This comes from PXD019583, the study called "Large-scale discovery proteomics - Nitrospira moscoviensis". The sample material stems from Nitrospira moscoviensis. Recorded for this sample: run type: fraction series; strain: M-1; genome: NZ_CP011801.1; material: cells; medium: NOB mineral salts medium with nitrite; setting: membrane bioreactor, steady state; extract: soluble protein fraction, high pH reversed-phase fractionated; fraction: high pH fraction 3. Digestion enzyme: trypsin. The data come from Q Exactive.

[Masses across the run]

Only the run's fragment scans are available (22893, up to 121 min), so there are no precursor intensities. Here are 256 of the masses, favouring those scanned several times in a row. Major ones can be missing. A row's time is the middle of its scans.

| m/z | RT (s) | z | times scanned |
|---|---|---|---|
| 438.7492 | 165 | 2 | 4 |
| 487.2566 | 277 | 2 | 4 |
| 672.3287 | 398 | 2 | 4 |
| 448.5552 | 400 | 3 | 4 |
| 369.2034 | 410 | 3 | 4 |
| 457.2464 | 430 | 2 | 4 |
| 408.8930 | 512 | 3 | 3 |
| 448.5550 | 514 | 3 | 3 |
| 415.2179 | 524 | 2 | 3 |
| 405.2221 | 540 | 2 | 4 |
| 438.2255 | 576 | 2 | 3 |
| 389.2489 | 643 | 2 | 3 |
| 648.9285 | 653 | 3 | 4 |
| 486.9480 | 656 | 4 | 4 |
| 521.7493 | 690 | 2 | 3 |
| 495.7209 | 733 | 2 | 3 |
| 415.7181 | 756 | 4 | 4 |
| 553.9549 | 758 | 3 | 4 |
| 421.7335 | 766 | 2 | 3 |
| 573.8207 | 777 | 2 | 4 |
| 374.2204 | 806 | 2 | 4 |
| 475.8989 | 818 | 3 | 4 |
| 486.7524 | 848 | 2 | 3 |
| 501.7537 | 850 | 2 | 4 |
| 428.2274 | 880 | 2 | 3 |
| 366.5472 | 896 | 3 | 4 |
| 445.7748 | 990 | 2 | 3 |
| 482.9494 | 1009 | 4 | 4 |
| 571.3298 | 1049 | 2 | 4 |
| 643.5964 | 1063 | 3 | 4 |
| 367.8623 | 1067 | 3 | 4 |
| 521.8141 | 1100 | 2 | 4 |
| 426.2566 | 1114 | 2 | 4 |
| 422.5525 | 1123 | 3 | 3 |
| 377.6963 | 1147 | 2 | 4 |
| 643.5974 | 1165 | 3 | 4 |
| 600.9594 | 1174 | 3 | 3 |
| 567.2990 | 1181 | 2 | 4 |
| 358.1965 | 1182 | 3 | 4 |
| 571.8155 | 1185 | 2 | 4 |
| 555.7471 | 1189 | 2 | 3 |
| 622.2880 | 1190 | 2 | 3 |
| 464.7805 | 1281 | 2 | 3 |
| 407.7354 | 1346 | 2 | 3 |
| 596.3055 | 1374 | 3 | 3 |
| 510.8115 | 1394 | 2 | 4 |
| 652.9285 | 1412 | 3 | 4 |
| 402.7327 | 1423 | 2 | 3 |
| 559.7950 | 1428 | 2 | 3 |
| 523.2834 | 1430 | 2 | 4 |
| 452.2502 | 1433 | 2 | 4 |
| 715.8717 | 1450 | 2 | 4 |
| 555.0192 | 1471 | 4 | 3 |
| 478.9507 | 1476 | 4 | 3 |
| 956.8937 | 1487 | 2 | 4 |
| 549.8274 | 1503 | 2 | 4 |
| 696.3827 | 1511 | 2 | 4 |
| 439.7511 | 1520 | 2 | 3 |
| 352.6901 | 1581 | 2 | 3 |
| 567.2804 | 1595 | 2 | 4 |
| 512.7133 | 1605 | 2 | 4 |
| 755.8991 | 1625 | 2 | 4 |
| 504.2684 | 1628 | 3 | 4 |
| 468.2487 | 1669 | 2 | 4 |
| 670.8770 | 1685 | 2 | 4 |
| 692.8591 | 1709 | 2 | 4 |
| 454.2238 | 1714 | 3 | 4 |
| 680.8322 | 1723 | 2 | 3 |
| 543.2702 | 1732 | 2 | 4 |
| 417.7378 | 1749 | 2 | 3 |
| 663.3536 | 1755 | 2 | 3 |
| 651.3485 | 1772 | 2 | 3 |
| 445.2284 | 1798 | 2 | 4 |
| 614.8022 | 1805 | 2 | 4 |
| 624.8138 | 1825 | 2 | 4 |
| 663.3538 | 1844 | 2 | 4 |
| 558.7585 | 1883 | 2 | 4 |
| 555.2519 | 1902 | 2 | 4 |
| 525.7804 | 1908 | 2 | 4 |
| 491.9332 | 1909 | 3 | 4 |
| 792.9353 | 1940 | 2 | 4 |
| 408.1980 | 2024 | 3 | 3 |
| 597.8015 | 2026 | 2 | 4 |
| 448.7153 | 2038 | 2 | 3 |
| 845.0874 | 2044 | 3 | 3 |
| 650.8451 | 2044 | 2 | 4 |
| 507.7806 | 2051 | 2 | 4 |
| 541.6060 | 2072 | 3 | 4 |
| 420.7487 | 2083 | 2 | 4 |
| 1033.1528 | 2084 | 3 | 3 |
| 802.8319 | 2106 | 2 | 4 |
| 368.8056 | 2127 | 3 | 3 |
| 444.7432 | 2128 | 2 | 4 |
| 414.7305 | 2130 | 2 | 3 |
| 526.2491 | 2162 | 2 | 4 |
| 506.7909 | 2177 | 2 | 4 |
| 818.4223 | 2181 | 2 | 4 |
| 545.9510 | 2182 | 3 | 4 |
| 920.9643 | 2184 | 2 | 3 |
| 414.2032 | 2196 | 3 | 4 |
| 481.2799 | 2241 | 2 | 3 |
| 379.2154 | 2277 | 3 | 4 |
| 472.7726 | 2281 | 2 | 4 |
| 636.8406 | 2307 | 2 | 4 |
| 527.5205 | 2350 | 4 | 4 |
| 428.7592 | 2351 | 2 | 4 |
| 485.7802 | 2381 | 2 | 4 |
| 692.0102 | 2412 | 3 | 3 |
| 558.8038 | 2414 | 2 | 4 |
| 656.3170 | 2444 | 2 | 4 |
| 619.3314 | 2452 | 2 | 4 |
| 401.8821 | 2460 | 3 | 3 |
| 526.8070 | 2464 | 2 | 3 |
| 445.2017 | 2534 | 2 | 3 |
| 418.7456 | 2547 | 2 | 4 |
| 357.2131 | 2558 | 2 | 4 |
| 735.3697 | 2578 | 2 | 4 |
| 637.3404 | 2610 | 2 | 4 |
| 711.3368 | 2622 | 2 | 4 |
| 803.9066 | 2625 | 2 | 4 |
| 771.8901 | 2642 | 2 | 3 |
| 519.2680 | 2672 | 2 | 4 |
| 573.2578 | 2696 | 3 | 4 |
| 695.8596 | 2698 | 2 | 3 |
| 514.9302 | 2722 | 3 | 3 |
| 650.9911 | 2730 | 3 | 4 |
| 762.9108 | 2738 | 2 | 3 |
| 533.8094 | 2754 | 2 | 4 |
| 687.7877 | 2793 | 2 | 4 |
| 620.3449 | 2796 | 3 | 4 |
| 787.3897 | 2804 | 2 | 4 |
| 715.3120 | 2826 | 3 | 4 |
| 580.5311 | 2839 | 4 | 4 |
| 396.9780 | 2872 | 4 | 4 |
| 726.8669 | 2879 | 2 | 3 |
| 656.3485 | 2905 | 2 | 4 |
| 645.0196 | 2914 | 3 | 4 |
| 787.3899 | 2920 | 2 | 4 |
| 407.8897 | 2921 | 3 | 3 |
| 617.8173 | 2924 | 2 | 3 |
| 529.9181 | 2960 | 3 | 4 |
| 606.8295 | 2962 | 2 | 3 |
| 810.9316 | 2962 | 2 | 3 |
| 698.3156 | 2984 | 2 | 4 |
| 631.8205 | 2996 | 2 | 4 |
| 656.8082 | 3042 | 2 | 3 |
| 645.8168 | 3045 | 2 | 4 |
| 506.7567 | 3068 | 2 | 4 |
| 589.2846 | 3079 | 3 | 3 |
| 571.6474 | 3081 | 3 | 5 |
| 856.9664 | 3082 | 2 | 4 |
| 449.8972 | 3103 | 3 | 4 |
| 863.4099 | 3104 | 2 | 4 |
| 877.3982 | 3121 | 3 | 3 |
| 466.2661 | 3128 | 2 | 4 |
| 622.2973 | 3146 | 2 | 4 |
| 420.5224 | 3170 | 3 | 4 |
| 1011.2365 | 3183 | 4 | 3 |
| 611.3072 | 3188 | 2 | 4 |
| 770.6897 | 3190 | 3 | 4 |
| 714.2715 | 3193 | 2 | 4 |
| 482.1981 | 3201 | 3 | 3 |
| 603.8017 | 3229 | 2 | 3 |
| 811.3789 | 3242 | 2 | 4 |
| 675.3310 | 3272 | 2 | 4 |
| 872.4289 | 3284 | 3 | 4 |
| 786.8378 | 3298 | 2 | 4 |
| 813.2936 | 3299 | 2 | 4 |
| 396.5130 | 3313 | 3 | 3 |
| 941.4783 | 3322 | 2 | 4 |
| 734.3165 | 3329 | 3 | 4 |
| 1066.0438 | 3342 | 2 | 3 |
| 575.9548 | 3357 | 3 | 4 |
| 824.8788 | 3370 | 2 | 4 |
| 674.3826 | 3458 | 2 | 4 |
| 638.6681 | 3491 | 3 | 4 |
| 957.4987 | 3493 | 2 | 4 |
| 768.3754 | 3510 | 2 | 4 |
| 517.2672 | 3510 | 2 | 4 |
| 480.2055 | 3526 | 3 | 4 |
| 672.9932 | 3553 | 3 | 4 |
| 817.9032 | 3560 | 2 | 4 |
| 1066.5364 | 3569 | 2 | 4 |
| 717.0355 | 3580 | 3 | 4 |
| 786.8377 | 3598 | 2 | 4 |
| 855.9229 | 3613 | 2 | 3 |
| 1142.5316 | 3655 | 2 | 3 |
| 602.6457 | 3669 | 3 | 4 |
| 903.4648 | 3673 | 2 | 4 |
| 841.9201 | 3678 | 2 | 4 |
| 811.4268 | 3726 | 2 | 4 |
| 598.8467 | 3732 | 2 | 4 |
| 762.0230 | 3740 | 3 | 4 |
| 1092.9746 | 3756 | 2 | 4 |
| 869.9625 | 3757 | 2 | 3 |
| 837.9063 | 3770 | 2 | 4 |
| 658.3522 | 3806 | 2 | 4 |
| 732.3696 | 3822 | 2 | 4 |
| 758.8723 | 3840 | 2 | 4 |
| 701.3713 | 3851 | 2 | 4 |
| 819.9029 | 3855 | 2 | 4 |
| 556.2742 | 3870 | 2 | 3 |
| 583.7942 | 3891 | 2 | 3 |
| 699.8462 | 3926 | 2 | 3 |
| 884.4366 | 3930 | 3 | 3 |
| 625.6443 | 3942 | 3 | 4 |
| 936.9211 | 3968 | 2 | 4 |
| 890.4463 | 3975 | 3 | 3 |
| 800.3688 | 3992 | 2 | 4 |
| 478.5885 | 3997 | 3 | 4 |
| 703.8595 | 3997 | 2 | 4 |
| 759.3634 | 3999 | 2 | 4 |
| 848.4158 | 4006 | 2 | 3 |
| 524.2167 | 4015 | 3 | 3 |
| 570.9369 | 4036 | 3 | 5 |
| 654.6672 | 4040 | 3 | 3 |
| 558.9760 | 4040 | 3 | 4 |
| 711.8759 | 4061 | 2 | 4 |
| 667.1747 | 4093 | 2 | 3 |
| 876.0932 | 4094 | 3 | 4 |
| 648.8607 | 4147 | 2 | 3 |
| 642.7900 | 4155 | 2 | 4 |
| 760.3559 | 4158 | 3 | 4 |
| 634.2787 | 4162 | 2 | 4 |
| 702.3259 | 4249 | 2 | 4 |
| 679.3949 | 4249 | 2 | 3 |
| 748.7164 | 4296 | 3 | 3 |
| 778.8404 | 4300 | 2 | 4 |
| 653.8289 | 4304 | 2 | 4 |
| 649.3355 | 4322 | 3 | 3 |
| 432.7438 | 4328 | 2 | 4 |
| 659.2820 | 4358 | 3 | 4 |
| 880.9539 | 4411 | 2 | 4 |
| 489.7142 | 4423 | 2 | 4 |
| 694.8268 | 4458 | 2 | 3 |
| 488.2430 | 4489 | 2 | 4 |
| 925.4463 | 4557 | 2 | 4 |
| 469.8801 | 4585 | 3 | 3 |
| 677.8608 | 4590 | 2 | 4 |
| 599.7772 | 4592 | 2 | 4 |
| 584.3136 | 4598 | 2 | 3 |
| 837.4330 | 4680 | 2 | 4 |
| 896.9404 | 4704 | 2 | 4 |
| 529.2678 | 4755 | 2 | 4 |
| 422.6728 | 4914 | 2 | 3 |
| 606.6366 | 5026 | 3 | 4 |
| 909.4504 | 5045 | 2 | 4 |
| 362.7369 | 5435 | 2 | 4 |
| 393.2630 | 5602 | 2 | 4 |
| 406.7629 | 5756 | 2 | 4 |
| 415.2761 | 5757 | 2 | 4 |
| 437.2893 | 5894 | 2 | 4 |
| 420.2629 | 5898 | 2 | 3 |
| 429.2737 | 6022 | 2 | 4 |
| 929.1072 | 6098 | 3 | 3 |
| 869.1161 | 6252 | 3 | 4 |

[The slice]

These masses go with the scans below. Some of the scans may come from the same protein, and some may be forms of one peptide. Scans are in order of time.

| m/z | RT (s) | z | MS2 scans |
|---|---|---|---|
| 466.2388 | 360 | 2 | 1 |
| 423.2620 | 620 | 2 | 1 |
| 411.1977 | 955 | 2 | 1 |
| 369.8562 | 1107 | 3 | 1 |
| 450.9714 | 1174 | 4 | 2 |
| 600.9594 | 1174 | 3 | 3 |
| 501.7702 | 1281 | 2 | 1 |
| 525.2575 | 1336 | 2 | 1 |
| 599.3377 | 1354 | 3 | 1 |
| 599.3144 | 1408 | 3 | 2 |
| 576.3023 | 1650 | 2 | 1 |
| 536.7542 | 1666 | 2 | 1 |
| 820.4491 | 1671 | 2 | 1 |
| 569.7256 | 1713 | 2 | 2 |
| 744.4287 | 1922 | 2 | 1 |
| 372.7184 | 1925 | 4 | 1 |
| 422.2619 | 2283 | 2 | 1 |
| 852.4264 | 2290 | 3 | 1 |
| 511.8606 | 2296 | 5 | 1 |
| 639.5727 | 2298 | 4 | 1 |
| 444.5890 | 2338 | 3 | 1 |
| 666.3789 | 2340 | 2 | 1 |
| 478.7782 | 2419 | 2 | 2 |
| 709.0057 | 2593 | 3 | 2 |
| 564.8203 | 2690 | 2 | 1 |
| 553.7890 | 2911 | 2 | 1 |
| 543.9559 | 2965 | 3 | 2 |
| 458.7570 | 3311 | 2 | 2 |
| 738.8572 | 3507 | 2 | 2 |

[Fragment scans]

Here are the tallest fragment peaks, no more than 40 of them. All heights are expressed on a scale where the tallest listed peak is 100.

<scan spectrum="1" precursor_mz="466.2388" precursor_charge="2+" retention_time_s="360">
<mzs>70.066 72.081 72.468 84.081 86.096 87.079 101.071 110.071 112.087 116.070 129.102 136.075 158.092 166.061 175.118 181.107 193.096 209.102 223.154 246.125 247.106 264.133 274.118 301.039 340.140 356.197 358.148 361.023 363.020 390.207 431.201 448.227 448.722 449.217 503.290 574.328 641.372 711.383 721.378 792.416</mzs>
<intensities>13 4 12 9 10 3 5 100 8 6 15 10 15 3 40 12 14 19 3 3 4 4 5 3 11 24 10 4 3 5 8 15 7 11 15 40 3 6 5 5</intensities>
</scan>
Top candidate: GYHALQSR (99%)
Source protein: Peptidoglycan glycosyltransferase RodA (mrdB, A0A0K2G9N1)
Marked peaks: L/I immonium = 86.10; Q immonium = 101.07; H immonium = 110.07; R-NH3 immonium = 112.09; Y immonium = 136.08; y1-NH3 = 158.09; y1 = 175.12; int. HA-CO = 181.11; a2 = 193.10; int. HA = 209.10; b3-H2O = 340.14; y6^2 = 356.20; b3 = 358.15; y3 = 390.21; y4 = 503.29; y5 = 574.33; y6 = 711.38

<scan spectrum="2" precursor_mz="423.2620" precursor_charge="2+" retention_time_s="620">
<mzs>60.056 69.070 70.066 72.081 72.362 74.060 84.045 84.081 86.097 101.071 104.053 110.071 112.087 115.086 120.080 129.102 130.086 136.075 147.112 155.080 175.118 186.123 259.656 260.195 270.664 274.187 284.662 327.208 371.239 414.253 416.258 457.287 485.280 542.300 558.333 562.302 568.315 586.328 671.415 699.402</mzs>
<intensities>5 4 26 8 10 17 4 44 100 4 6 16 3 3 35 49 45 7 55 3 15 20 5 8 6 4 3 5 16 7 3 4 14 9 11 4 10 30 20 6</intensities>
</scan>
Top candidate: RGLSATIK (95%)
Source protein: Phospho-2-dehydro-3-deoxyheptonate aldolase (aroF, A0A0K2G860)
Marked peaks: T immonium = 74.06; K-NH3 immonium = 84.08; L/I immonium = 86.10; R-NH3 immonium = 112.09; y1-H2O = 129.10; y1-NH3 = 130.09; y1 = 147.11; y2 = 260.20; b6-H2O^2 = 284.66; b3 = 327.21; precursor-H2O^2 = 414.25; a5 = 457.29; b5 = 485.28; a6 = 558.33; b6-H2O = 568.32; b6 = 586.33; y7-H2O = 671.42; b7 = 699.40

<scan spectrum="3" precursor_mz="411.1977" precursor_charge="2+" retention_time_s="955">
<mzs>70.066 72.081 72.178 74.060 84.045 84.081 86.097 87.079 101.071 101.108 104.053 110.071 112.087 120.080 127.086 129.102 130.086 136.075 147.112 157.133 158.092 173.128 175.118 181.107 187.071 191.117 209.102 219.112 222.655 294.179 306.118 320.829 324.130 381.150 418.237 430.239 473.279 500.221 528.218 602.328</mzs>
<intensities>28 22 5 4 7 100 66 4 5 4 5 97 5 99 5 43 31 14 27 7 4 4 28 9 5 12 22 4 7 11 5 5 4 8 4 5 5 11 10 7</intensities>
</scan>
Top candidate: HADGFFK (99%)
Source protein: Uncharacterized protein (NITMOv2_1370, A0A0K2GB31)
Marked peaks: K-NH3 immonium = 84.08; K immonium = 101.11; H immonium = 110.07; F immonium = 120.08; y1-H2O = 129.10; y1-NH3 = 130.09; y1 = 147.11; a2 = 181.11; int. AD = 187.07; b2 = 209.10; y2 = 294.18; b3-H2O = 306.12; b3 = 324.13; b4 = 381.15; a5 = 500.22; b5 = 528.22

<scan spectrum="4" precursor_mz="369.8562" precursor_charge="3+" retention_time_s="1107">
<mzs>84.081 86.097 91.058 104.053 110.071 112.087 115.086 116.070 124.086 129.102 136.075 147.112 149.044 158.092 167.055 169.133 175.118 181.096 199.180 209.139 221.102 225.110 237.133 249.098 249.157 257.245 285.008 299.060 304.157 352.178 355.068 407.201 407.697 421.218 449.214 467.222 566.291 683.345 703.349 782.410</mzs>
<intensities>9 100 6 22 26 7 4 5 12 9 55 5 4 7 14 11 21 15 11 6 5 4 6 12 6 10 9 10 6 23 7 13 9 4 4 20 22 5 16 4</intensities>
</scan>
Top candidate: LYQHVYER (99%)
Source protein: Uncharacterized protein (NITMOv2_3622, A0A0K2GGQ1)
Marked peaks: L/I immonium = 86.10; H immonium = 110.07; R-NH3 immonium = 112.09; Y immonium = 136.08; y1-NH3 = 158.09; y1 = 175.12; int. HV-CO = 209.14; y3-H2O^2 = 225.11; int. HV = 237.13; a2 = 249.16; y2 = 304.16; y5^2 = 352.18; y6-H2O^2 = 407.20; y6-NH3^2 = 407.70; y3-H2O = 449.21; y3 = 467.22; y4 = 566.29; y5 = 703.35

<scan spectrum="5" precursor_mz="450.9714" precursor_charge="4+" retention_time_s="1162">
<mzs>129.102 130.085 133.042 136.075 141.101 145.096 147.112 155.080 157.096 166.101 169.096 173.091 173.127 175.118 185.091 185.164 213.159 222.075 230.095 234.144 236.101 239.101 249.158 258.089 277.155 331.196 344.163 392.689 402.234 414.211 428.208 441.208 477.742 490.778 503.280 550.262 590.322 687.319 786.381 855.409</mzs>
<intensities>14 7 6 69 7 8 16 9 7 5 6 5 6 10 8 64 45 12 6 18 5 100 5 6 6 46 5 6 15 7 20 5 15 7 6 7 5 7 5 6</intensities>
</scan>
Top candidate: VPSDLHHPAPC(cam)STAPSK (99%)
Source protein: Pentapeptide repeat protein (NITMOv2_3836, A0A0K2GGY8)
Marked peaks: y1-H2O = 129.10; y1-NH3 = 130.09; C(cam) immonium = 133.04; y1 = 147.11; y3-H2O^2 = 157.10; y3^2 = 166.10; y2 = 234.14; y3 = 331.20; y4 = 402.23; b9^2 = 477.74; y5 = 503.28; int. PSDLH = 550.26; int. PSDLHH = 687.32; b7 = 786.38

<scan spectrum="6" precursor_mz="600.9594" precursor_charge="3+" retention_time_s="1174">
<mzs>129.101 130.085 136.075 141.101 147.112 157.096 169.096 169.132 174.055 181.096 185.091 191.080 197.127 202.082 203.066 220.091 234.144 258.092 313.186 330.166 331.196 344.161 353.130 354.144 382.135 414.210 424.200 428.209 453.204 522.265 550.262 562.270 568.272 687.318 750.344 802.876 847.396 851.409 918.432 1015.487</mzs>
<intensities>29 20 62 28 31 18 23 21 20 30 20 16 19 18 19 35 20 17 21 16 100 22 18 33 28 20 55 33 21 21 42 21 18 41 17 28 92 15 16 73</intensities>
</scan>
Same neutral mass as scan 5, in a different charge state and at about the same time. Recurring here: that scan's y1, y2 and y3.
Top candidate: VPSDLHHPAPC(cam)STAPSK (99%)
Source protein: Pentapeptide repeat protein (NITMOv2_3836, A0A0K2GGY8)
Marked peaks: y1-H2O = 129.10; y1-NH3 = 130.09; int. PA-CO = 141.10; y1 = 147.11; y3-H2O^2 = 157.10; int. PA = 169.10; a2 = 169.13; int. PS = 185.09; b2 = 197.13; int. SD = 203.07; y2 = 234.14; int. PC(cam) = 258.09; y3-H2O = 313.19; y3 = 331.20; y8^2 = 424.20; int. SDLH = 453.20; int. PSDLH = 550.26; int. PSDLHH = 687.32; y7 = 750.34; y15^2 = 802.88; y8 = 847.40; y16^2 = 851.41; y9 = 918.43; y10 = 1015.49

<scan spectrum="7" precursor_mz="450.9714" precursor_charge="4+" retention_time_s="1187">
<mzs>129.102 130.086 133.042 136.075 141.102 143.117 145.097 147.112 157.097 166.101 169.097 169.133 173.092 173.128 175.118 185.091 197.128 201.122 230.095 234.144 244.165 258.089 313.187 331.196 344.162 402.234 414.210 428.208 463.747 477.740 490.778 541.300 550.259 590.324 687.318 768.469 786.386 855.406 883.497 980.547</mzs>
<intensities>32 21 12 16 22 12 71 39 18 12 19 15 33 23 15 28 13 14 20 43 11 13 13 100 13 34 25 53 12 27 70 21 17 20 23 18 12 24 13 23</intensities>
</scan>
Same precursor as scan 5 and at about the same time. Shared peaks include that scan's b7, b9^2, y1, y2, y3, y3^2 and y4.
Top candidate: VPSDLHHPAPC(cam)STAPSK (99%)
Source protein: Pentapeptide repeat protein (NITMOv2_3836, A0A0K2GGY8)
Marked peaks: y1-H2O = 129.10; y1-NH3 = 130.09; C(cam) immonium = 133.04; y1 = 147.11; y3-H2O^2 = 157.10; y3^2 = 166.10; a2 = 169.13; b2 = 197.13; y2 = 234.14; y3-H2O = 313.19; y3 = 331.20; y4 = 402.23; b9^2 = 477.74; int. PSDLH = 550.26; int. PSDLHH = 687.32; b7 = 786.39

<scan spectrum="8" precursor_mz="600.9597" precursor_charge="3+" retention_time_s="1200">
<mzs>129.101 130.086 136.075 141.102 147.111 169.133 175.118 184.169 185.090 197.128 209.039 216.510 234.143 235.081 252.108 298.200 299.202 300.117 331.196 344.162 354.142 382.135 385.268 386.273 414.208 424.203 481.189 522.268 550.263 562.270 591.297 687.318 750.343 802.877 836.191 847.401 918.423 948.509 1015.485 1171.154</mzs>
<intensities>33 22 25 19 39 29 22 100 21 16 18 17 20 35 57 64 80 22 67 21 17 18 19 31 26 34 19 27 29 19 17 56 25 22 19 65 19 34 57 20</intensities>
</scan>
The same neutral mass as scan 5, at another charge. Recurring here: scan 5's y1, y2 and y3.
Top candidate: VPSDLHHPAPC(cam)STAPSK (99%)
Source protein: Pentapeptide repeat protein (NITMOv2_3836, A0A0K2GGY8)
Marked peaks: y1-H2O = 129.10; y1-NH3 = 130.09; y1 = 147.11; a2 = 169.13; b2 = 197.13; y2 = 234.14; int. PSD = 300.12; y3 = 331.20; y8^2 = 424.20; int. PSDLH = 550.26; int. PSDLHH = 687.32; y7 = 750.34; y15^2 = 802.88; y8 = 847.40; y9 = 918.42; y10 = 1015.49

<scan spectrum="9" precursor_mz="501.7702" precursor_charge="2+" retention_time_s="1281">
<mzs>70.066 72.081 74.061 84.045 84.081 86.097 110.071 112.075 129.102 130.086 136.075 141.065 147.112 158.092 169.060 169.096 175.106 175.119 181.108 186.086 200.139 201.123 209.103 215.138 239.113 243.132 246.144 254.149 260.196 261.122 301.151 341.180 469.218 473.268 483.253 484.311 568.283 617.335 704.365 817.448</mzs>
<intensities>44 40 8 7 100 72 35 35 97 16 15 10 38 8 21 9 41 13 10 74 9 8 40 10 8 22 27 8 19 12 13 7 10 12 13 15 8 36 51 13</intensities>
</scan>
Top candidate: ANLSGANLSR (90%)
Source protein: Pentapeptide repeat protein (NITMOv2_3836, A0A0K2GGY8)
Marked peaks: L/I immonium = 86.10; a2 = 158.09; b2-NH3 = 169.06; y1 = 175.12; b2 = 186.09; y6 = 617.34; y7 = 704.37; y8 = 817.45

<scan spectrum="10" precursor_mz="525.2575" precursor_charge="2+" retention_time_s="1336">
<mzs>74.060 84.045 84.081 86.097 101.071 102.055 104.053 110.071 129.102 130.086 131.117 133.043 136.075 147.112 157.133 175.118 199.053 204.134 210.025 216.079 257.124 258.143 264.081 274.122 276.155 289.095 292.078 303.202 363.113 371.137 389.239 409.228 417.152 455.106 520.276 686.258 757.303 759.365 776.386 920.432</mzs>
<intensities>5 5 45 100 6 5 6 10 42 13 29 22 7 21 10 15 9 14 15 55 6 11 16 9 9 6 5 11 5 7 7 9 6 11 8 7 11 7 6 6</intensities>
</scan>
Top candidate: LC(cam)QQMIEK (99%)
Source protein: Uncharacterized protein (NITMOv2_3622, A0A0K2GGQ1)
Marked peaks: E-H2O immonium = 84.05; K-NH3 immonium = 84.08; L/I immonium = 86.10; Q immonium = 101.07; E immonium = 102.06; M immonium = 104.05; y1-H2O = 129.10; y1-NH3 = 130.09; C(cam) immonium = 133.04; y1 = 147.11; y2-H2O = 258.14; b2 = 274.12; y2 = 276.16; y3 = 389.24; int. C(cam)QQ = 417.15; y4 = 520.28; y6-NH3 = 759.37

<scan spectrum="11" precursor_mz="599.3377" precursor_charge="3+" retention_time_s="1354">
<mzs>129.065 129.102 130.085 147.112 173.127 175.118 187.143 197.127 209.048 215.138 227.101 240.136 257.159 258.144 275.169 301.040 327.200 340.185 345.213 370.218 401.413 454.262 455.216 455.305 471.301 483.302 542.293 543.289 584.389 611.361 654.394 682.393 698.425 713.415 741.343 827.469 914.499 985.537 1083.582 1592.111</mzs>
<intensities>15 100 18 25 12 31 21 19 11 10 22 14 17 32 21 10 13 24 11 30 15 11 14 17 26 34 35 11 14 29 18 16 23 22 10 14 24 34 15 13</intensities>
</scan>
Top candidate: RAAAIQATGKDPELVQK (90%)
Source protein: Uncharacterized protein (NITMOv2_0810, A0A0K2G8H9)
Marked peaks: y1-H2O = 129.10; y1-NH3 = 130.09; y1 = 147.11; y2-H2O = 257.16; y2-NH3 = 258.14; y2 = 275.17; int. AAAI = 327.20; int. PEL = 340.19; b4 = 370.22; a5 = 455.31; b5 = 483.30; b11^2 = 542.29; b6 = 611.36; b7 = 682.39; y6 = 713.42; b11 = 1083.58

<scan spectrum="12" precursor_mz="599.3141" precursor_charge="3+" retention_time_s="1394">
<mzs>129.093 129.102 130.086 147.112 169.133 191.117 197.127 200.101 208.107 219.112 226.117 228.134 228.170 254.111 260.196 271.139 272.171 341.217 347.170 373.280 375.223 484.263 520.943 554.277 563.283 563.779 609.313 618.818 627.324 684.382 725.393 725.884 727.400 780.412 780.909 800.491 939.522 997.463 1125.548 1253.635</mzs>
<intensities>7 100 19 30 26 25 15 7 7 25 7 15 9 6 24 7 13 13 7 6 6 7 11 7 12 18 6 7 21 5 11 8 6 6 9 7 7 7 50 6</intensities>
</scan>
Top candidate: FAQPVKPGEDRPEPTK (90%)
Source protein: Uncharacterized protein (NITMOv2_4067, A0A0K2GHQ1)
Marked peaks: y1-H2O = 129.10; y1-NH3 = 130.09; y1 = 147.11; int. PV-CO = 169.13; a2 = 191.12; int. PV = 197.13; int. AQ = 200.10; b2 = 219.11; int. QP = 226.12; int. VK = 228.17; b3 = 347.17; y5-NH3 = 554.28; y10^2 = 563.28; y11-NH3^2 = 618.82; y11^2 = 627.32; y13^2 = 725.39; y6 = 727.40; y14-H2O^2 = 780.41; y14-NH3^2 = 780.91; y10 = 1125.55; y11 = 1253.64

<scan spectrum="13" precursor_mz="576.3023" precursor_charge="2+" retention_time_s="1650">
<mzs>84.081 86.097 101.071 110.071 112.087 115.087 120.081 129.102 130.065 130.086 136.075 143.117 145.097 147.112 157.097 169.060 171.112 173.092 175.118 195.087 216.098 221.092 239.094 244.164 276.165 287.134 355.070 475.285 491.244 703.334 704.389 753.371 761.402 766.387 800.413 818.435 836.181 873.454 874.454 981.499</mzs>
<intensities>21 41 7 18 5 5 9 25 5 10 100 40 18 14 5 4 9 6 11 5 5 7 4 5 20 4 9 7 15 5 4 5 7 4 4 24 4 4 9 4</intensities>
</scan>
Top candidate: GLYGGTQSQLK (99%)
Source protein: Peptidoglycan glycosyltransferase RodA (mrdB, A0A0K2G9N1)
Marked peaks: K-NH3 immonium = 84.08; L/I immonium = 86.10; Q immonium = 101.07; y1-H2O = 129.10; y1-NH3 = 130.09; Y immonium = 136.08; a2 = 143.12; y1 = 147.11; b2 = 171.11; int. QS = 216.10; int. YG = 221.09; int. GTQ = 287.13; y4 = 475.29; y9^2 = 491.24; y6 = 704.39; y7 = 761.40; y8-H2O = 800.41; y8 = 818.44; y9 = 981.50

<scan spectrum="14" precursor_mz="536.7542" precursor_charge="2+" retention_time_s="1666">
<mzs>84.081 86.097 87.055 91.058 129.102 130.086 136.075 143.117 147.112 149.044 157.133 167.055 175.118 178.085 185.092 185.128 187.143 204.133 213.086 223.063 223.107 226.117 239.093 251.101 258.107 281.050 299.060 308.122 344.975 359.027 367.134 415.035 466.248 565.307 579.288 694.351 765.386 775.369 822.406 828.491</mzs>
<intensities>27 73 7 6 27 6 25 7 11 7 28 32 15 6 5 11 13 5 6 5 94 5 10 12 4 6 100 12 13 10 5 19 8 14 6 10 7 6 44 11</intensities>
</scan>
Top candidate: SYGAEVYQR (99%)
Source protein: Uncharacterized protein (NITMOv2_3622, A0A0K2GGQ1)
Marked peaks: Y immonium = 136.08; y1 = 175.12; a2 = 223.11; b2 = 251.10; int. GAE = 258.11; b3 = 308.12; y4 = 565.31; y5 = 694.35; y6 = 765.39; y7 = 822.41

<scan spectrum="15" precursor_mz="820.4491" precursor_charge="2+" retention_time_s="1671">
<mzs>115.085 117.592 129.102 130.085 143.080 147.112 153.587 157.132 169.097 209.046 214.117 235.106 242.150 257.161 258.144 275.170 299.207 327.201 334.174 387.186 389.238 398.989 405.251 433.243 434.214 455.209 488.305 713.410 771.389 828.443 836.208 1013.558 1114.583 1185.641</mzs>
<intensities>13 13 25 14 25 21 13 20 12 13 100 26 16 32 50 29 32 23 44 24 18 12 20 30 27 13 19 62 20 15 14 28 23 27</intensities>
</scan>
Relative to scan 11, the neutral mass is about 156.11 Da lighter. Recurring here: that scan's y1, y2 and y6. Shifted by that mass: scan 11's b4 to 214.12 (b3 here), b5 to 327.20 (b4 here).
Top candidate: AAAIQATGKDPELVQK (99%)
Source protein: Uncharacterized protein (NITMOv2_0810, A0A0K2G8H9)
Marked peaks: a2 = 115.09; y1-H2O = 129.10; y1-NH3 = 130.09; b2 = 143.08; y1 = 147.11; b3 = 214.12; int. IQ = 242.15; y2-H2O = 257.16; y2-NH3 = 258.14; y2 = 275.17; a4 = 299.21; b4 = 327.20; int. DPEL = 455.21; y6 = 713.41; y7 = 828.44; y9 = 1013.56; y11 = 1185.64

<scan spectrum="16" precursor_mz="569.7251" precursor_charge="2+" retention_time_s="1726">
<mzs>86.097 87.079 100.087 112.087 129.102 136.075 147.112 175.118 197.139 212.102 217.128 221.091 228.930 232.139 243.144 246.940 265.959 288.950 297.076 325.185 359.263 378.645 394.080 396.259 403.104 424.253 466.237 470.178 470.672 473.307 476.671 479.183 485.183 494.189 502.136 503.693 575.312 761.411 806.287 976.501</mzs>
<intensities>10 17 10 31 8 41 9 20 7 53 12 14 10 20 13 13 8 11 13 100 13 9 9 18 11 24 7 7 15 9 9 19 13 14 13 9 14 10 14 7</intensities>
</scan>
Top candidate: not identified

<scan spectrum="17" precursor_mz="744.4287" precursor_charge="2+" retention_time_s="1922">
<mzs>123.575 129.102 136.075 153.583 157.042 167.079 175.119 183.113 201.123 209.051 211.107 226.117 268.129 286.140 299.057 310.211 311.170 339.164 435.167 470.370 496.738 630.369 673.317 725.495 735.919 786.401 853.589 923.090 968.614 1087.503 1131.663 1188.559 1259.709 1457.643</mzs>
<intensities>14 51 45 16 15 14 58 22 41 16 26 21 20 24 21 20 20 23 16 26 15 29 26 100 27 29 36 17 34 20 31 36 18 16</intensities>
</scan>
Top candidate: EVGAYDKPVLLKR (99%)
Source protein: Phospho-2-dehydro-3-deoxyheptonate aldolase (aroF, A0A0K2G860)
Marked peaks: Y immonium = 136.08; y1 = 175.12; a2 = 201.12; b2-H2O = 211.11; b3-H2O = 268.13; b3 = 286.14; int. PVL = 310.21; b4-H2O = 339.16; y11^2 = 630.37; y6 = 725.50; y7 = 853.59; y8 = 968.61

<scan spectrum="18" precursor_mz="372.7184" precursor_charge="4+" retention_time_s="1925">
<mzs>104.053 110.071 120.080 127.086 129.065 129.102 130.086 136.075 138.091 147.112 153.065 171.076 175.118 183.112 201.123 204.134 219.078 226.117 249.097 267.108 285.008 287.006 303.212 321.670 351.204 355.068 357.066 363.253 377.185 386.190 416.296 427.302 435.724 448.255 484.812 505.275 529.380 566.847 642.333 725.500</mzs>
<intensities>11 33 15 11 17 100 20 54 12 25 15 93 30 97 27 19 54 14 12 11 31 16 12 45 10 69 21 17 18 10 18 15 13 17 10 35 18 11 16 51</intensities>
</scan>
Top candidate: EVGAYDKPVLLKR (99%)
Source protein: Phospho-2-dehydro-3-deoxyheptonate aldolase (aroF, A0A0K2G860)
Marked peaks: Y immonium = 136.08; y1 = 175.12; a2 = 201.12; y2 = 303.21; y6^2 = 363.25; y3 = 416.30; y7^2 = 427.30; y8^2 = 484.81; y4 = 529.38; y6 = 725.50
Probable second peptide in the scan: DMVEHGPFGK (3+, m/z 372.84): y1 = 147.11; y2 = 204.13; y3 = 351.20; y4 = 448.26; y5 = 505.28; y6 = 642.33

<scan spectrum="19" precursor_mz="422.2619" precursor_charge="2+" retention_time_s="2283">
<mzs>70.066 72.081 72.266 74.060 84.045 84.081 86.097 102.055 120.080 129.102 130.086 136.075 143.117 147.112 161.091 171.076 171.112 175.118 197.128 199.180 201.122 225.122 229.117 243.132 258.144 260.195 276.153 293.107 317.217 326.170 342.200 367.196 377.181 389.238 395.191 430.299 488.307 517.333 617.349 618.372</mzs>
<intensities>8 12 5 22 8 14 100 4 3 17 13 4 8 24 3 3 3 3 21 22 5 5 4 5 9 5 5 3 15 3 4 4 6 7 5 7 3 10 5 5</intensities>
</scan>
Top candidate: LIEVLEK (90%) / LLELVEK (5%)
The fragments do not clearly separate these candidates.
Source protein: Putative Heavy metal efflux system, outer membrane lipoprotein (NITMOv2_2614, A0A0K2GEK0)
Marked peaks (best match): V immonium = 72.08; E-H2O immonium = 84.05; K-NH3 immonium = 84.08; L/I immonium = 86.10; E immonium = 102.06; y1-H2O = 129.10; y1-NH3 = 130.09; y1 = 147.11; a2 = 199.18; int. EV-CO = 201.12; int. IE-H2O = 225.12; int. EV = 229.12; int. IE = 243.13; y2-H2O = 258.14; y2 = 276.15; int. IEV = 342.20; y3 = 389.24; y4 = 488.31; y5 = 617.35

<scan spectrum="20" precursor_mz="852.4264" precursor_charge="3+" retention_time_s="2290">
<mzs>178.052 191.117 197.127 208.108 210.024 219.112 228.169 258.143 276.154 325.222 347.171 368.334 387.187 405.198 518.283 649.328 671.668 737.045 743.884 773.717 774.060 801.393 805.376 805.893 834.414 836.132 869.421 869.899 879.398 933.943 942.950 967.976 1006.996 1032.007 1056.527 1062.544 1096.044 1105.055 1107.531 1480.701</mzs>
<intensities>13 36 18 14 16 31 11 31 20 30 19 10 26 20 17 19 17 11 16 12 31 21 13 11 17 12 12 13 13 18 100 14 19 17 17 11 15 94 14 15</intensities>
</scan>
Against scan 12, the neutral mass is about 759.34 Da heavier. Recurring here: scan 12's b2 and b3. Shifted by that mass, divided by the ion's charge: scan 12's y10^2 to 942.95 (y16^2 here), y11^2 to 1007.00 (y17^2 here), y13^2 to 1105.06 (y19^2 here).
Top candidate: FAQPVKPGEDRPEPTKEMIEEK (99%)
Source protein: Uncharacterized protein (NITMOv2_4067, A0A0K2GHQ1)
Marked peaks: a2 = 191.12; int. PV = 197.13; b2 = 219.11; int. VK = 228.17; y2-H2O = 258.14; y2 = 276.15; int. PVK = 325.22; b3 = 347.17; y3-H2O = 387.19; y3 = 405.20; y4 = 518.28; y5 = 649.33; y19^3 = 737.05; y12^2 = 743.88; y13^2 = 801.39; y16-H2O^2 = 933.94; y16^2 = 942.95; y17^2 = 1007.00; y18^2 = 1056.53; y19-H2O^2 = 1096.04; y19^2 = 1105.06

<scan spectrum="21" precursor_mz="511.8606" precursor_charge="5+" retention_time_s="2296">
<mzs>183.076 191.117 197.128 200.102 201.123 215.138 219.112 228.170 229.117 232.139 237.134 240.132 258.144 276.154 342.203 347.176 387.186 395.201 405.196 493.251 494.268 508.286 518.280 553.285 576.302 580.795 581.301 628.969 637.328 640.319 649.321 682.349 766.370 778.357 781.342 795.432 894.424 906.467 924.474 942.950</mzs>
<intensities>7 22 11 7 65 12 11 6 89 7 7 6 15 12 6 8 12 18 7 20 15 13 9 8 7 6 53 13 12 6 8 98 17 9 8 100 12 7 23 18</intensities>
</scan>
The same neutral mass as scan 20, in a different charge state and at about the same time. Shared peaks include that scan's b2, y2, y3, y4, y5 and y16^2.
Top candidate: FAQPVKPGEDRPEPTKEMIEEK (90%)
Source protein: Uncharacterized protein (NITMOv2_4067, A0A0K2GHQ1)
Marked peaks: a2 = 191.12; b2 = 219.11; y2-H2O = 258.14; y2 = 276.15; y3-H2O = 387.19; y3 = 405.20; y4 = 518.28; y16^3 = 628.97; y5 = 649.32; y6 = 778.36; y15^2 = 894.42; y16^2 = 942.95
Probable second peptide in the scan: VEITSVYGR (2+, m/z 512.28): b2 = 229.12; y2 = 232.14; b3 = 342.20; y3 = 395.20; y4 = 494.27; y5 = 581.30; y6 = 682.35; y7 = 795.43; y8 = 924.47

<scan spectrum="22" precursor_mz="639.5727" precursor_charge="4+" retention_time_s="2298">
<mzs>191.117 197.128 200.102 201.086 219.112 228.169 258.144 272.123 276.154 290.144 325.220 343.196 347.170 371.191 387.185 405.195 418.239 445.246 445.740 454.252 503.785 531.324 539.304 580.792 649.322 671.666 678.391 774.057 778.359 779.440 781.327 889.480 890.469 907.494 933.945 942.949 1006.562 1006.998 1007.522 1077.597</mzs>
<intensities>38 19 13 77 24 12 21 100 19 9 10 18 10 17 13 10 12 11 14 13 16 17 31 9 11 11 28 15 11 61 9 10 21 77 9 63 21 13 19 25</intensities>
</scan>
The same neutral mass as scan 20, in a different charge state and at about the same time. Shared peaks include scan 20's b2, b3, y2, y3, y5, y16^2 and y17^2.
Top candidate: FAQPVKPGEDRPEPTKEMIEEK (90%)
Source protein: Uncharacterized protein (NITMOv2_4067, A0A0K2GHQ1)
Marked peaks: a2 = 191.12; b2 = 219.11; y2-H2O = 258.14; y2 = 276.15; int. PVK = 325.22; b3 = 347.17; y3-H2O = 387.19; y3 = 405.20; y5 = 649.32; y17^3 = 671.67; y6 = 778.36; y16-H2O^2 = 933.95; y16^2 = 942.95; y17^2 = 1007.00

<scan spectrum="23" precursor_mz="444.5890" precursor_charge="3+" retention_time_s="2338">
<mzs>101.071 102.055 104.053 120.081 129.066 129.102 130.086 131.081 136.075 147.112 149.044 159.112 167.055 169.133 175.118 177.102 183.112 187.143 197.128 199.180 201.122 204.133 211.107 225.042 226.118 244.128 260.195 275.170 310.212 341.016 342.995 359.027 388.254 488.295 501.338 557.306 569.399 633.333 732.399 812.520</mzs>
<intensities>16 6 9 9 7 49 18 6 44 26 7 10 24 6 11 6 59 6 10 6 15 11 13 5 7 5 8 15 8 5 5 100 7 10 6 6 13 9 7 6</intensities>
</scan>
Compared with scan 18, this peptide measures about 156.10 Da lighter. Shifted by that mass: scan 18's y2 to 147.11 (y1 here), y3 to 260.20 (y2 here), y6 to 569.40 (y5 here).
Top candidate: EVGAYDKPVLLK (99%)
Source protein: Phospho-2-dehydro-3-deoxyheptonate aldolase (aroF, A0A0K2G860)
Marked peaks: a1 = 102.06; y1-H2O = 129.10; y1-NH3 = 130.09; Y immonium = 136.08; y1 = 147.11; y3^2 = 187.14; a2 = 201.12; b2-H2O = 211.11; y2 = 260.20; int. PVL = 310.21; y8^2 = 488.30; y5 = 569.40; y7 = 812.52

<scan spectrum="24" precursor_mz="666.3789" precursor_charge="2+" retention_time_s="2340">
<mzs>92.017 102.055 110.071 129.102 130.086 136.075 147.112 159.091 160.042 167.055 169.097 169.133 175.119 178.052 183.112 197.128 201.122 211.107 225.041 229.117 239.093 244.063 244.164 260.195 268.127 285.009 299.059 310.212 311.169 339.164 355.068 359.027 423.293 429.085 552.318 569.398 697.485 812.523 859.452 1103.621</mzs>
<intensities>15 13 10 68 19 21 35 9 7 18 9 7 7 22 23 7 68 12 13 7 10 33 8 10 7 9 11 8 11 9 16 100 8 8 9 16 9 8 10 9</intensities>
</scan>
The same neutral mass as scan 23, at another charge and at about the same time. The peaks in common include that scan's y1, y2, y5 and y7.
Top candidate: EVGAYDKPVLLK (99%)
Source protein: Phospho-2-dehydro-3-deoxyheptonate aldolase (aroF, A0A0K2G860)
Marked peaks: a1 = 102.06; y1-H2O = 129.10; y1-NH3 = 130.09; Y immonium = 136.08; y1 = 147.11; a2 = 201.12; b2-H2O = 211.11; b2 = 229.12; y2 = 260.20; b3-H2O = 268.13; int. PVL = 310.21; b4-H2O = 339.16; int. PVLL = 423.29; y10^2 = 552.32; y5 = 569.40; y6 = 697.49; y7 = 812.52; y10 = 1103.62

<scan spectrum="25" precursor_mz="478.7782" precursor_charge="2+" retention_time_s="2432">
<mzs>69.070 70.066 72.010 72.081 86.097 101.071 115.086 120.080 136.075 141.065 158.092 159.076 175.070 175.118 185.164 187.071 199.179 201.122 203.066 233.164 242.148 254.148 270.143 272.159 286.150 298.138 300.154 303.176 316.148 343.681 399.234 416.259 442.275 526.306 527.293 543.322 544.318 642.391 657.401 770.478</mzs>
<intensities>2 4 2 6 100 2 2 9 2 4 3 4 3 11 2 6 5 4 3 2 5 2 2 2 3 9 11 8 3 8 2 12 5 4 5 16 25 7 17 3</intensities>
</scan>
Top candidate: ADIIQIGAR (99%)
Source protein: Phospho-2-dehydro-3-deoxyheptonate aldolase (aroF, A0A0K2G860)
Marked peaks: L/I immonium = 86.10; Q immonium = 101.07; y1-NH3 = 158.09; a2 = 159.08; y1 = 175.12; b2 = 187.07; int. IQ = 242.15; a3 = 272.16; y3-NH3 = 286.15; b3 = 300.15; y3 = 303.18; y4-NH3 = 399.23; y4 = 416.26; y5-NH3 = 527.29; y5 = 544.32; y6 = 657.40; y7 = 770.48

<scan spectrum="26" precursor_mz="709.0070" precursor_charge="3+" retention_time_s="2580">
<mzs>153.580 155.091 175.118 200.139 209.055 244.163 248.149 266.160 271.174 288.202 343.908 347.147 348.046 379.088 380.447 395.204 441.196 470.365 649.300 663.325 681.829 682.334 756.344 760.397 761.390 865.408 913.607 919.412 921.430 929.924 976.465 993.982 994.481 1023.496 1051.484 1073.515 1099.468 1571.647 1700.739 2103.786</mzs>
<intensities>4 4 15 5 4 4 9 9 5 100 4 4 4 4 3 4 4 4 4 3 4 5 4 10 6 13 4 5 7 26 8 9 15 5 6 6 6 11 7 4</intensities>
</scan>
Top candidate: HADGFFKDVDSFLPM(ox)NLR (60%) / another sequence or form (40%)
Source protein: Uncharacterized protein (NITMOv2_1370, A0A0K2GB31), if the peptide is right
Marked peaks: y1 = 175.12; y2-NH3 = 271.17; y2 = 288.20; y17^3 = 663.33; b16^2 = 919.41; y17^2 = 994.48

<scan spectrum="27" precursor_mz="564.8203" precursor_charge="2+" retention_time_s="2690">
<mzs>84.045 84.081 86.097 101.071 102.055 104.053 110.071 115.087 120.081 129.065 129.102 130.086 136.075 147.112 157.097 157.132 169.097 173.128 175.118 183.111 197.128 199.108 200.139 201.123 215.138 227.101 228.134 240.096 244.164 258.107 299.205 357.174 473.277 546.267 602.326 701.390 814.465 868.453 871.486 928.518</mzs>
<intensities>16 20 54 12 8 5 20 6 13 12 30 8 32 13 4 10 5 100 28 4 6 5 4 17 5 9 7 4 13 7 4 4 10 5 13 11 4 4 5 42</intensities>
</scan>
Top candidate: TVGGLVEANIR (99%)
Source protein: Malto-oligosyltrehalose synthase (NITMOv2_3876, A0A0K2GH20)
Marked peaks: E-H2O immonium = 84.05; L/I immonium = 86.10; E immonium = 102.06; int. VG-CO = 129.10; int. VG = 157.10; a2 = 173.13; y1 = 175.12; b2-H2O = 183.11; int. NI-CO = 200.14; b2 = 201.12; int. NI = 228.13; y4 = 473.28; y5 = 602.33; y6 = 701.39; y7 = 814.47; y8 = 871.49; y9 = 928.52

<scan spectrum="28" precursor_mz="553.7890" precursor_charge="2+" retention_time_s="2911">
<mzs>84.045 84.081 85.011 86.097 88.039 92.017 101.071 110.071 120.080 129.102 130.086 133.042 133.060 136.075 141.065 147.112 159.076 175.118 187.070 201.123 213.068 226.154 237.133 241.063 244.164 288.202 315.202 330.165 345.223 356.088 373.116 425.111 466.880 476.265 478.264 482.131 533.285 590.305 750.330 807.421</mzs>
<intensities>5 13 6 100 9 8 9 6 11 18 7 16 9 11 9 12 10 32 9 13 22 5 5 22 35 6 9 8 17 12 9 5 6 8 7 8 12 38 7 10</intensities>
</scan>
Top candidate: ADLSEIYAPK (99%)
Source protein: Pentapeptide repeat protein (NITMOv2_3836, A0A0K2GGY8)
Marked peaks: E-H2O immonium = 84.05; K-NH3 immonium = 84.08; L/I immonium = 86.10; D immonium = 88.04; y1-H2O = 129.10; y1-NH3 = 130.09; Y immonium = 136.08; y1 = 147.11; a2 = 159.08; b2 = 187.07; y2-H2O = 226.15; y2 = 244.16; y3 = 315.20; int. LSE = 330.17; y4 = 478.26; y7 = 807.42

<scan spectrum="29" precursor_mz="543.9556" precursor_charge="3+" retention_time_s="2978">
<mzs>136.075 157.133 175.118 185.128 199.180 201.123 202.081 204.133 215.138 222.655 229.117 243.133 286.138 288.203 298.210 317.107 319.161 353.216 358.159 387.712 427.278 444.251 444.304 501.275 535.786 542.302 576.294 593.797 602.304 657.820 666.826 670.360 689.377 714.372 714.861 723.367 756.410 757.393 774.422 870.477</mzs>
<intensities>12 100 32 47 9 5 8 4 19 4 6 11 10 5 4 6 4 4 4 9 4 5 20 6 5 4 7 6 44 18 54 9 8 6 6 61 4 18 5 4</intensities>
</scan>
Top candidate: ALLEDSNLSGADLRR (99%)
Source protein: Pentapeptide repeat protein (NITMOv2_3836, A0A0K2GGY8)
Marked peaks: a2 = 157.13; y1 = 175.12; b2 = 185.13; int. LS = 201.12; int. SN = 202.08; int. LE-CO = 215.14; y3^2 = 222.66; int. DL = 229.12; int. LE = 243.13; b3 = 298.21; int. DSN = 317.11; int. LED = 358.16; y7^2 = 387.71; y3-NH3 = 427.28; y8^2 = 444.25; y3 = 444.30; y9^2 = 501.28; y10-H2O^2 = 535.79; y4-NH3 = 542.30; y11-NH3^2 = 593.80; y11^2 = 602.30; y12-H2O^2 = 657.82; y12^2 = 666.83; y6-NH3 = 670.36; y13-NH3^2 = 714.86; y13^2 = 723.37; y7-H2O = 756.41; y7-NH3 = 757.39; y7 = 774.42; y8-NH3 = 870.48

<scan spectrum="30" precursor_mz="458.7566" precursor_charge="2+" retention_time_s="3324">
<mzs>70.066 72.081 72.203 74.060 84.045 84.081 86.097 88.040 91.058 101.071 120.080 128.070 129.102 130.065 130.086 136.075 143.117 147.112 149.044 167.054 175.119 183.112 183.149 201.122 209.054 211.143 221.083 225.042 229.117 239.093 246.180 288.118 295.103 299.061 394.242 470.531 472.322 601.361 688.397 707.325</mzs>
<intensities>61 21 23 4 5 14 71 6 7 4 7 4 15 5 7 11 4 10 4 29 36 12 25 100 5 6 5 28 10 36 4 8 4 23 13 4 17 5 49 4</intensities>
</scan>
Top candidate: DLSEALLR (95%)
Source protein: Uncharacterized protein (NITMOv2_3817, A0A0K2GHU9)
Marked peaks: E-H2O immonium = 84.05; L/I immonium = 86.10; a1 = 88.04; y1 = 175.12; a2 = 201.12; b2 = 229.12; int. SEA = 288.12; y4 = 472.32; y5 = 601.36; y6 = 688.40

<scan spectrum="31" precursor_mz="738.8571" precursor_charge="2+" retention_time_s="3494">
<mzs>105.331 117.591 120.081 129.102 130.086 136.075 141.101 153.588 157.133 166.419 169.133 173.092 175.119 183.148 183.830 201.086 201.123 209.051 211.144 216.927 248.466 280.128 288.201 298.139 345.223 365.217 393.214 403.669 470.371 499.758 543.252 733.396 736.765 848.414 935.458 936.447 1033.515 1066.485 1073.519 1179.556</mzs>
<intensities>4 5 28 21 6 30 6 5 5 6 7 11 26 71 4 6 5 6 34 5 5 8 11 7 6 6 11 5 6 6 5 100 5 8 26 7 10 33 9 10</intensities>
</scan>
Top candidate: EAPIMSDPAGYGIR (99%)
Source protein: Uncharacterized protein (NITMOv2_3622, A0A0K2GGQ1)
Marked peaks: Y immonium = 136.08; a2 = 173.09; y1 = 175.12; int. PI-CO = 183.15; b2 = 201.09; int. PI = 211.14; b3-H2O = 280.13; y2 = 288.20; b3 = 298.14; y3 = 345.22; b4-H2O = 393.21; y7 = 733.40; y8 = 848.41; y9 = 935.46; y10 = 1066.49; y11 = 1179.56

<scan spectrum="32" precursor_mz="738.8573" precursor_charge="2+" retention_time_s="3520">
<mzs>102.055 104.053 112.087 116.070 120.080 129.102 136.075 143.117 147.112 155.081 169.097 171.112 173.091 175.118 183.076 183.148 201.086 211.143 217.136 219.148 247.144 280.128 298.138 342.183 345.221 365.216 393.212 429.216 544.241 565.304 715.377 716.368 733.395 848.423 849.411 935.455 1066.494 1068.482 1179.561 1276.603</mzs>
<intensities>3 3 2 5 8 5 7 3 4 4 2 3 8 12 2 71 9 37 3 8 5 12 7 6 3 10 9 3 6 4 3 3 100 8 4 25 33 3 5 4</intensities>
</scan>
Same precursor as scan 31 and at about the same time. The peaks in common include that scan's b2, b3, y1, y3, y7, y8, y9 and y10.
Top candidate: EAPIMSDPAGYGIR (99%)
Source protein: Uncharacterized protein (NITMOv2_3622, A0A0K2GGQ1)
Marked peaks: a1 = 102.06; M immonium = 104.05; R-NH3 immonium = 112.09; Y immonium = 136.08; int. GI-CO = 143.12; int. AP = 169.10; int. GI = 171.11; a2 = 173.09; y1 = 175.12; b2-H2O = 183.08; int. PI-CO = 183.15; b2 = 201.09; int. PI = 211.14; b3-H2O = 280.13; b3 = 298.14; int. PIM = 342.18; y3 = 345.22; b4-H2O = 393.21; int. PIMS = 429.22; int. PIMSD = 544.24; y5 = 565.30; y7-NH3 = 716.37; y7 = 733.40; y8 = 848.42; y9 = 935.46; y10 = 1066.49

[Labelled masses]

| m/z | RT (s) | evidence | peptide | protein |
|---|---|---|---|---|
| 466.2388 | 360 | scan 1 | GYHALQSR | mrdB |
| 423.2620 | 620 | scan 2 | RGLSATIK | aroF |
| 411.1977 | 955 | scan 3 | HADGFFK | Uncharacterized protein (A0A0K2GB31) |
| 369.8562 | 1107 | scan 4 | LYQHVYER | Uncharacterized protein (A0A0K2GGQ1) |
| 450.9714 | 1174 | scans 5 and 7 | VPSDLHHPAPC(cam)STAPSK | Pentapeptide repeat protein (A0A0K2GGY8) |
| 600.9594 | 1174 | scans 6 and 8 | VPSDLHHPAPC(cam)STAPSK | Pentapeptide repeat protein (A0A0K2GGY8) |
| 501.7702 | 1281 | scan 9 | ANLSGANLSR | Pentapeptide repeat protein (A0A0K2GGY8) |
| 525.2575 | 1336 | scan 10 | LC(cam)QQMIEK | Uncharacterized protein (A0A0K2GGQ1) |
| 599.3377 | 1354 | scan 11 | RAAAIQATGKDPELVQK | Uncharacterized protein (A0A0K2G8H9) |
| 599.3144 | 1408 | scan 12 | FAQPVKPGEDRPEPTK | Uncharacterized protein (A0A0K2GHQ1) |
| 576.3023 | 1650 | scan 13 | GLYGGTQSQLK | mrdB |
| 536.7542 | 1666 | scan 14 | SYGAEVYQR | Uncharacterized protein (A0A0K2GGQ1) |
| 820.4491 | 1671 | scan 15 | AAAIQATGKDPELVQK | Uncharacterized protein (A0A0K2G8H9) |
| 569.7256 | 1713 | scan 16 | unassigned | - |
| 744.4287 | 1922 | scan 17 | EVGAYDKPVLLKR | aroF |
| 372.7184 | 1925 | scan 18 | EVGAYDKPVLLKR | aroF |
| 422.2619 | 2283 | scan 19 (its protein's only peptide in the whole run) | LIEVLEK | Putative Heavy metal efflux system, outer membrane lipoprotein (A0A0K2GEK0) (rests on one peptide) |
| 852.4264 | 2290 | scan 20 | FAQPVKPGEDRPEPTKEMIEEK | Uncharacterized protein (A0A0K2GHQ1) |
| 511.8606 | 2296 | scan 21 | FAQPVKPGEDRPEPTKEMIEEK | Uncharacterized protein (A0A0K2GHQ1) |
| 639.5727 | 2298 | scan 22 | FAQPVKPGEDRPEPTKEMIEEK | Uncharacterized protein (A0A0K2GHQ1) |
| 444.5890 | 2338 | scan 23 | EVGAYDKPVLLK | aroF |
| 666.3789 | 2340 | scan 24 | EVGAYDKPVLLK | aroF |
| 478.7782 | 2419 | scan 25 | ADIIQIGAR | aroF |
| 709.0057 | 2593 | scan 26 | HADGFFKDVDSFLPM(ox)NLR (uncertain) | Uncharacterized protein (A0A0K2GB31), if the peptide is right |
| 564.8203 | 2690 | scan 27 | TVGGLVEANIR | Malto-oligosyltrehalose synthase (A0A0K2GH20) |
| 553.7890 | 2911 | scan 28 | ADLSEIYAPK | Pentapeptide repeat protein (A0A0K2GGY8) |
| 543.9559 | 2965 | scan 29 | ALLEDSNLSGADLRR | Pentapeptide repeat protein (A0A0K2GGY8) |
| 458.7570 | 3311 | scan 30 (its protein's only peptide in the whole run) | DLSEALLR | Uncharacterized protein (A0A0K2GHU9) (rests on one peptide) |
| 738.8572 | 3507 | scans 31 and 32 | EAPIMSDPAGYGIR | Uncharacterized protein (A0A0K2GGQ1) |

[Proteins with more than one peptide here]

- Scans 1 and 13: 2 peptides of Peptidoglycan glycosyltransferase RodA (mrdB, A0A0K2G9N1). These scans cover residues 230-237 and 249-259 of its 373 residues.
- Scans 2, 17, 18, 23, 24 and 25: 4 peptides of Phospho-2-dehydro-3-deoxyheptonate aldolase (aroF, A0A0K2G860). These scans cover residues 178-186 and 196-215 of its 337 residues.
- Scans 4, 10, 14, 31 and 32: 4 peptides of Uncharacterized protein (NITMOv2_3622, A0A0K2GGQ1). These scans cover residues 52-60, 382-389, 506-519 and 549-556 of its 593 residues.
- Scans 5, 6, 7, 8, 9, 28 and 29: 4 peptides of Pentapeptide repeat protein (NITMOv2_3836, A0A0K2GGY8). These scans cover residues 120-144, 345-354 and 449-465 of its 468 residues.
- Scans 11 and 15: 2 peptides of Uncharacterized protein (NITMOv2_0810, A0A0K2G8H9). These scans cover residues 29-45 of its 89 residues.
- Scans 12, 20, 21 and 22: 2 peptides of Uncharacterized protein (NITMOv2_4067, A0A0K2GHQ1). These scans cover residues 33-54 of its 137 residues.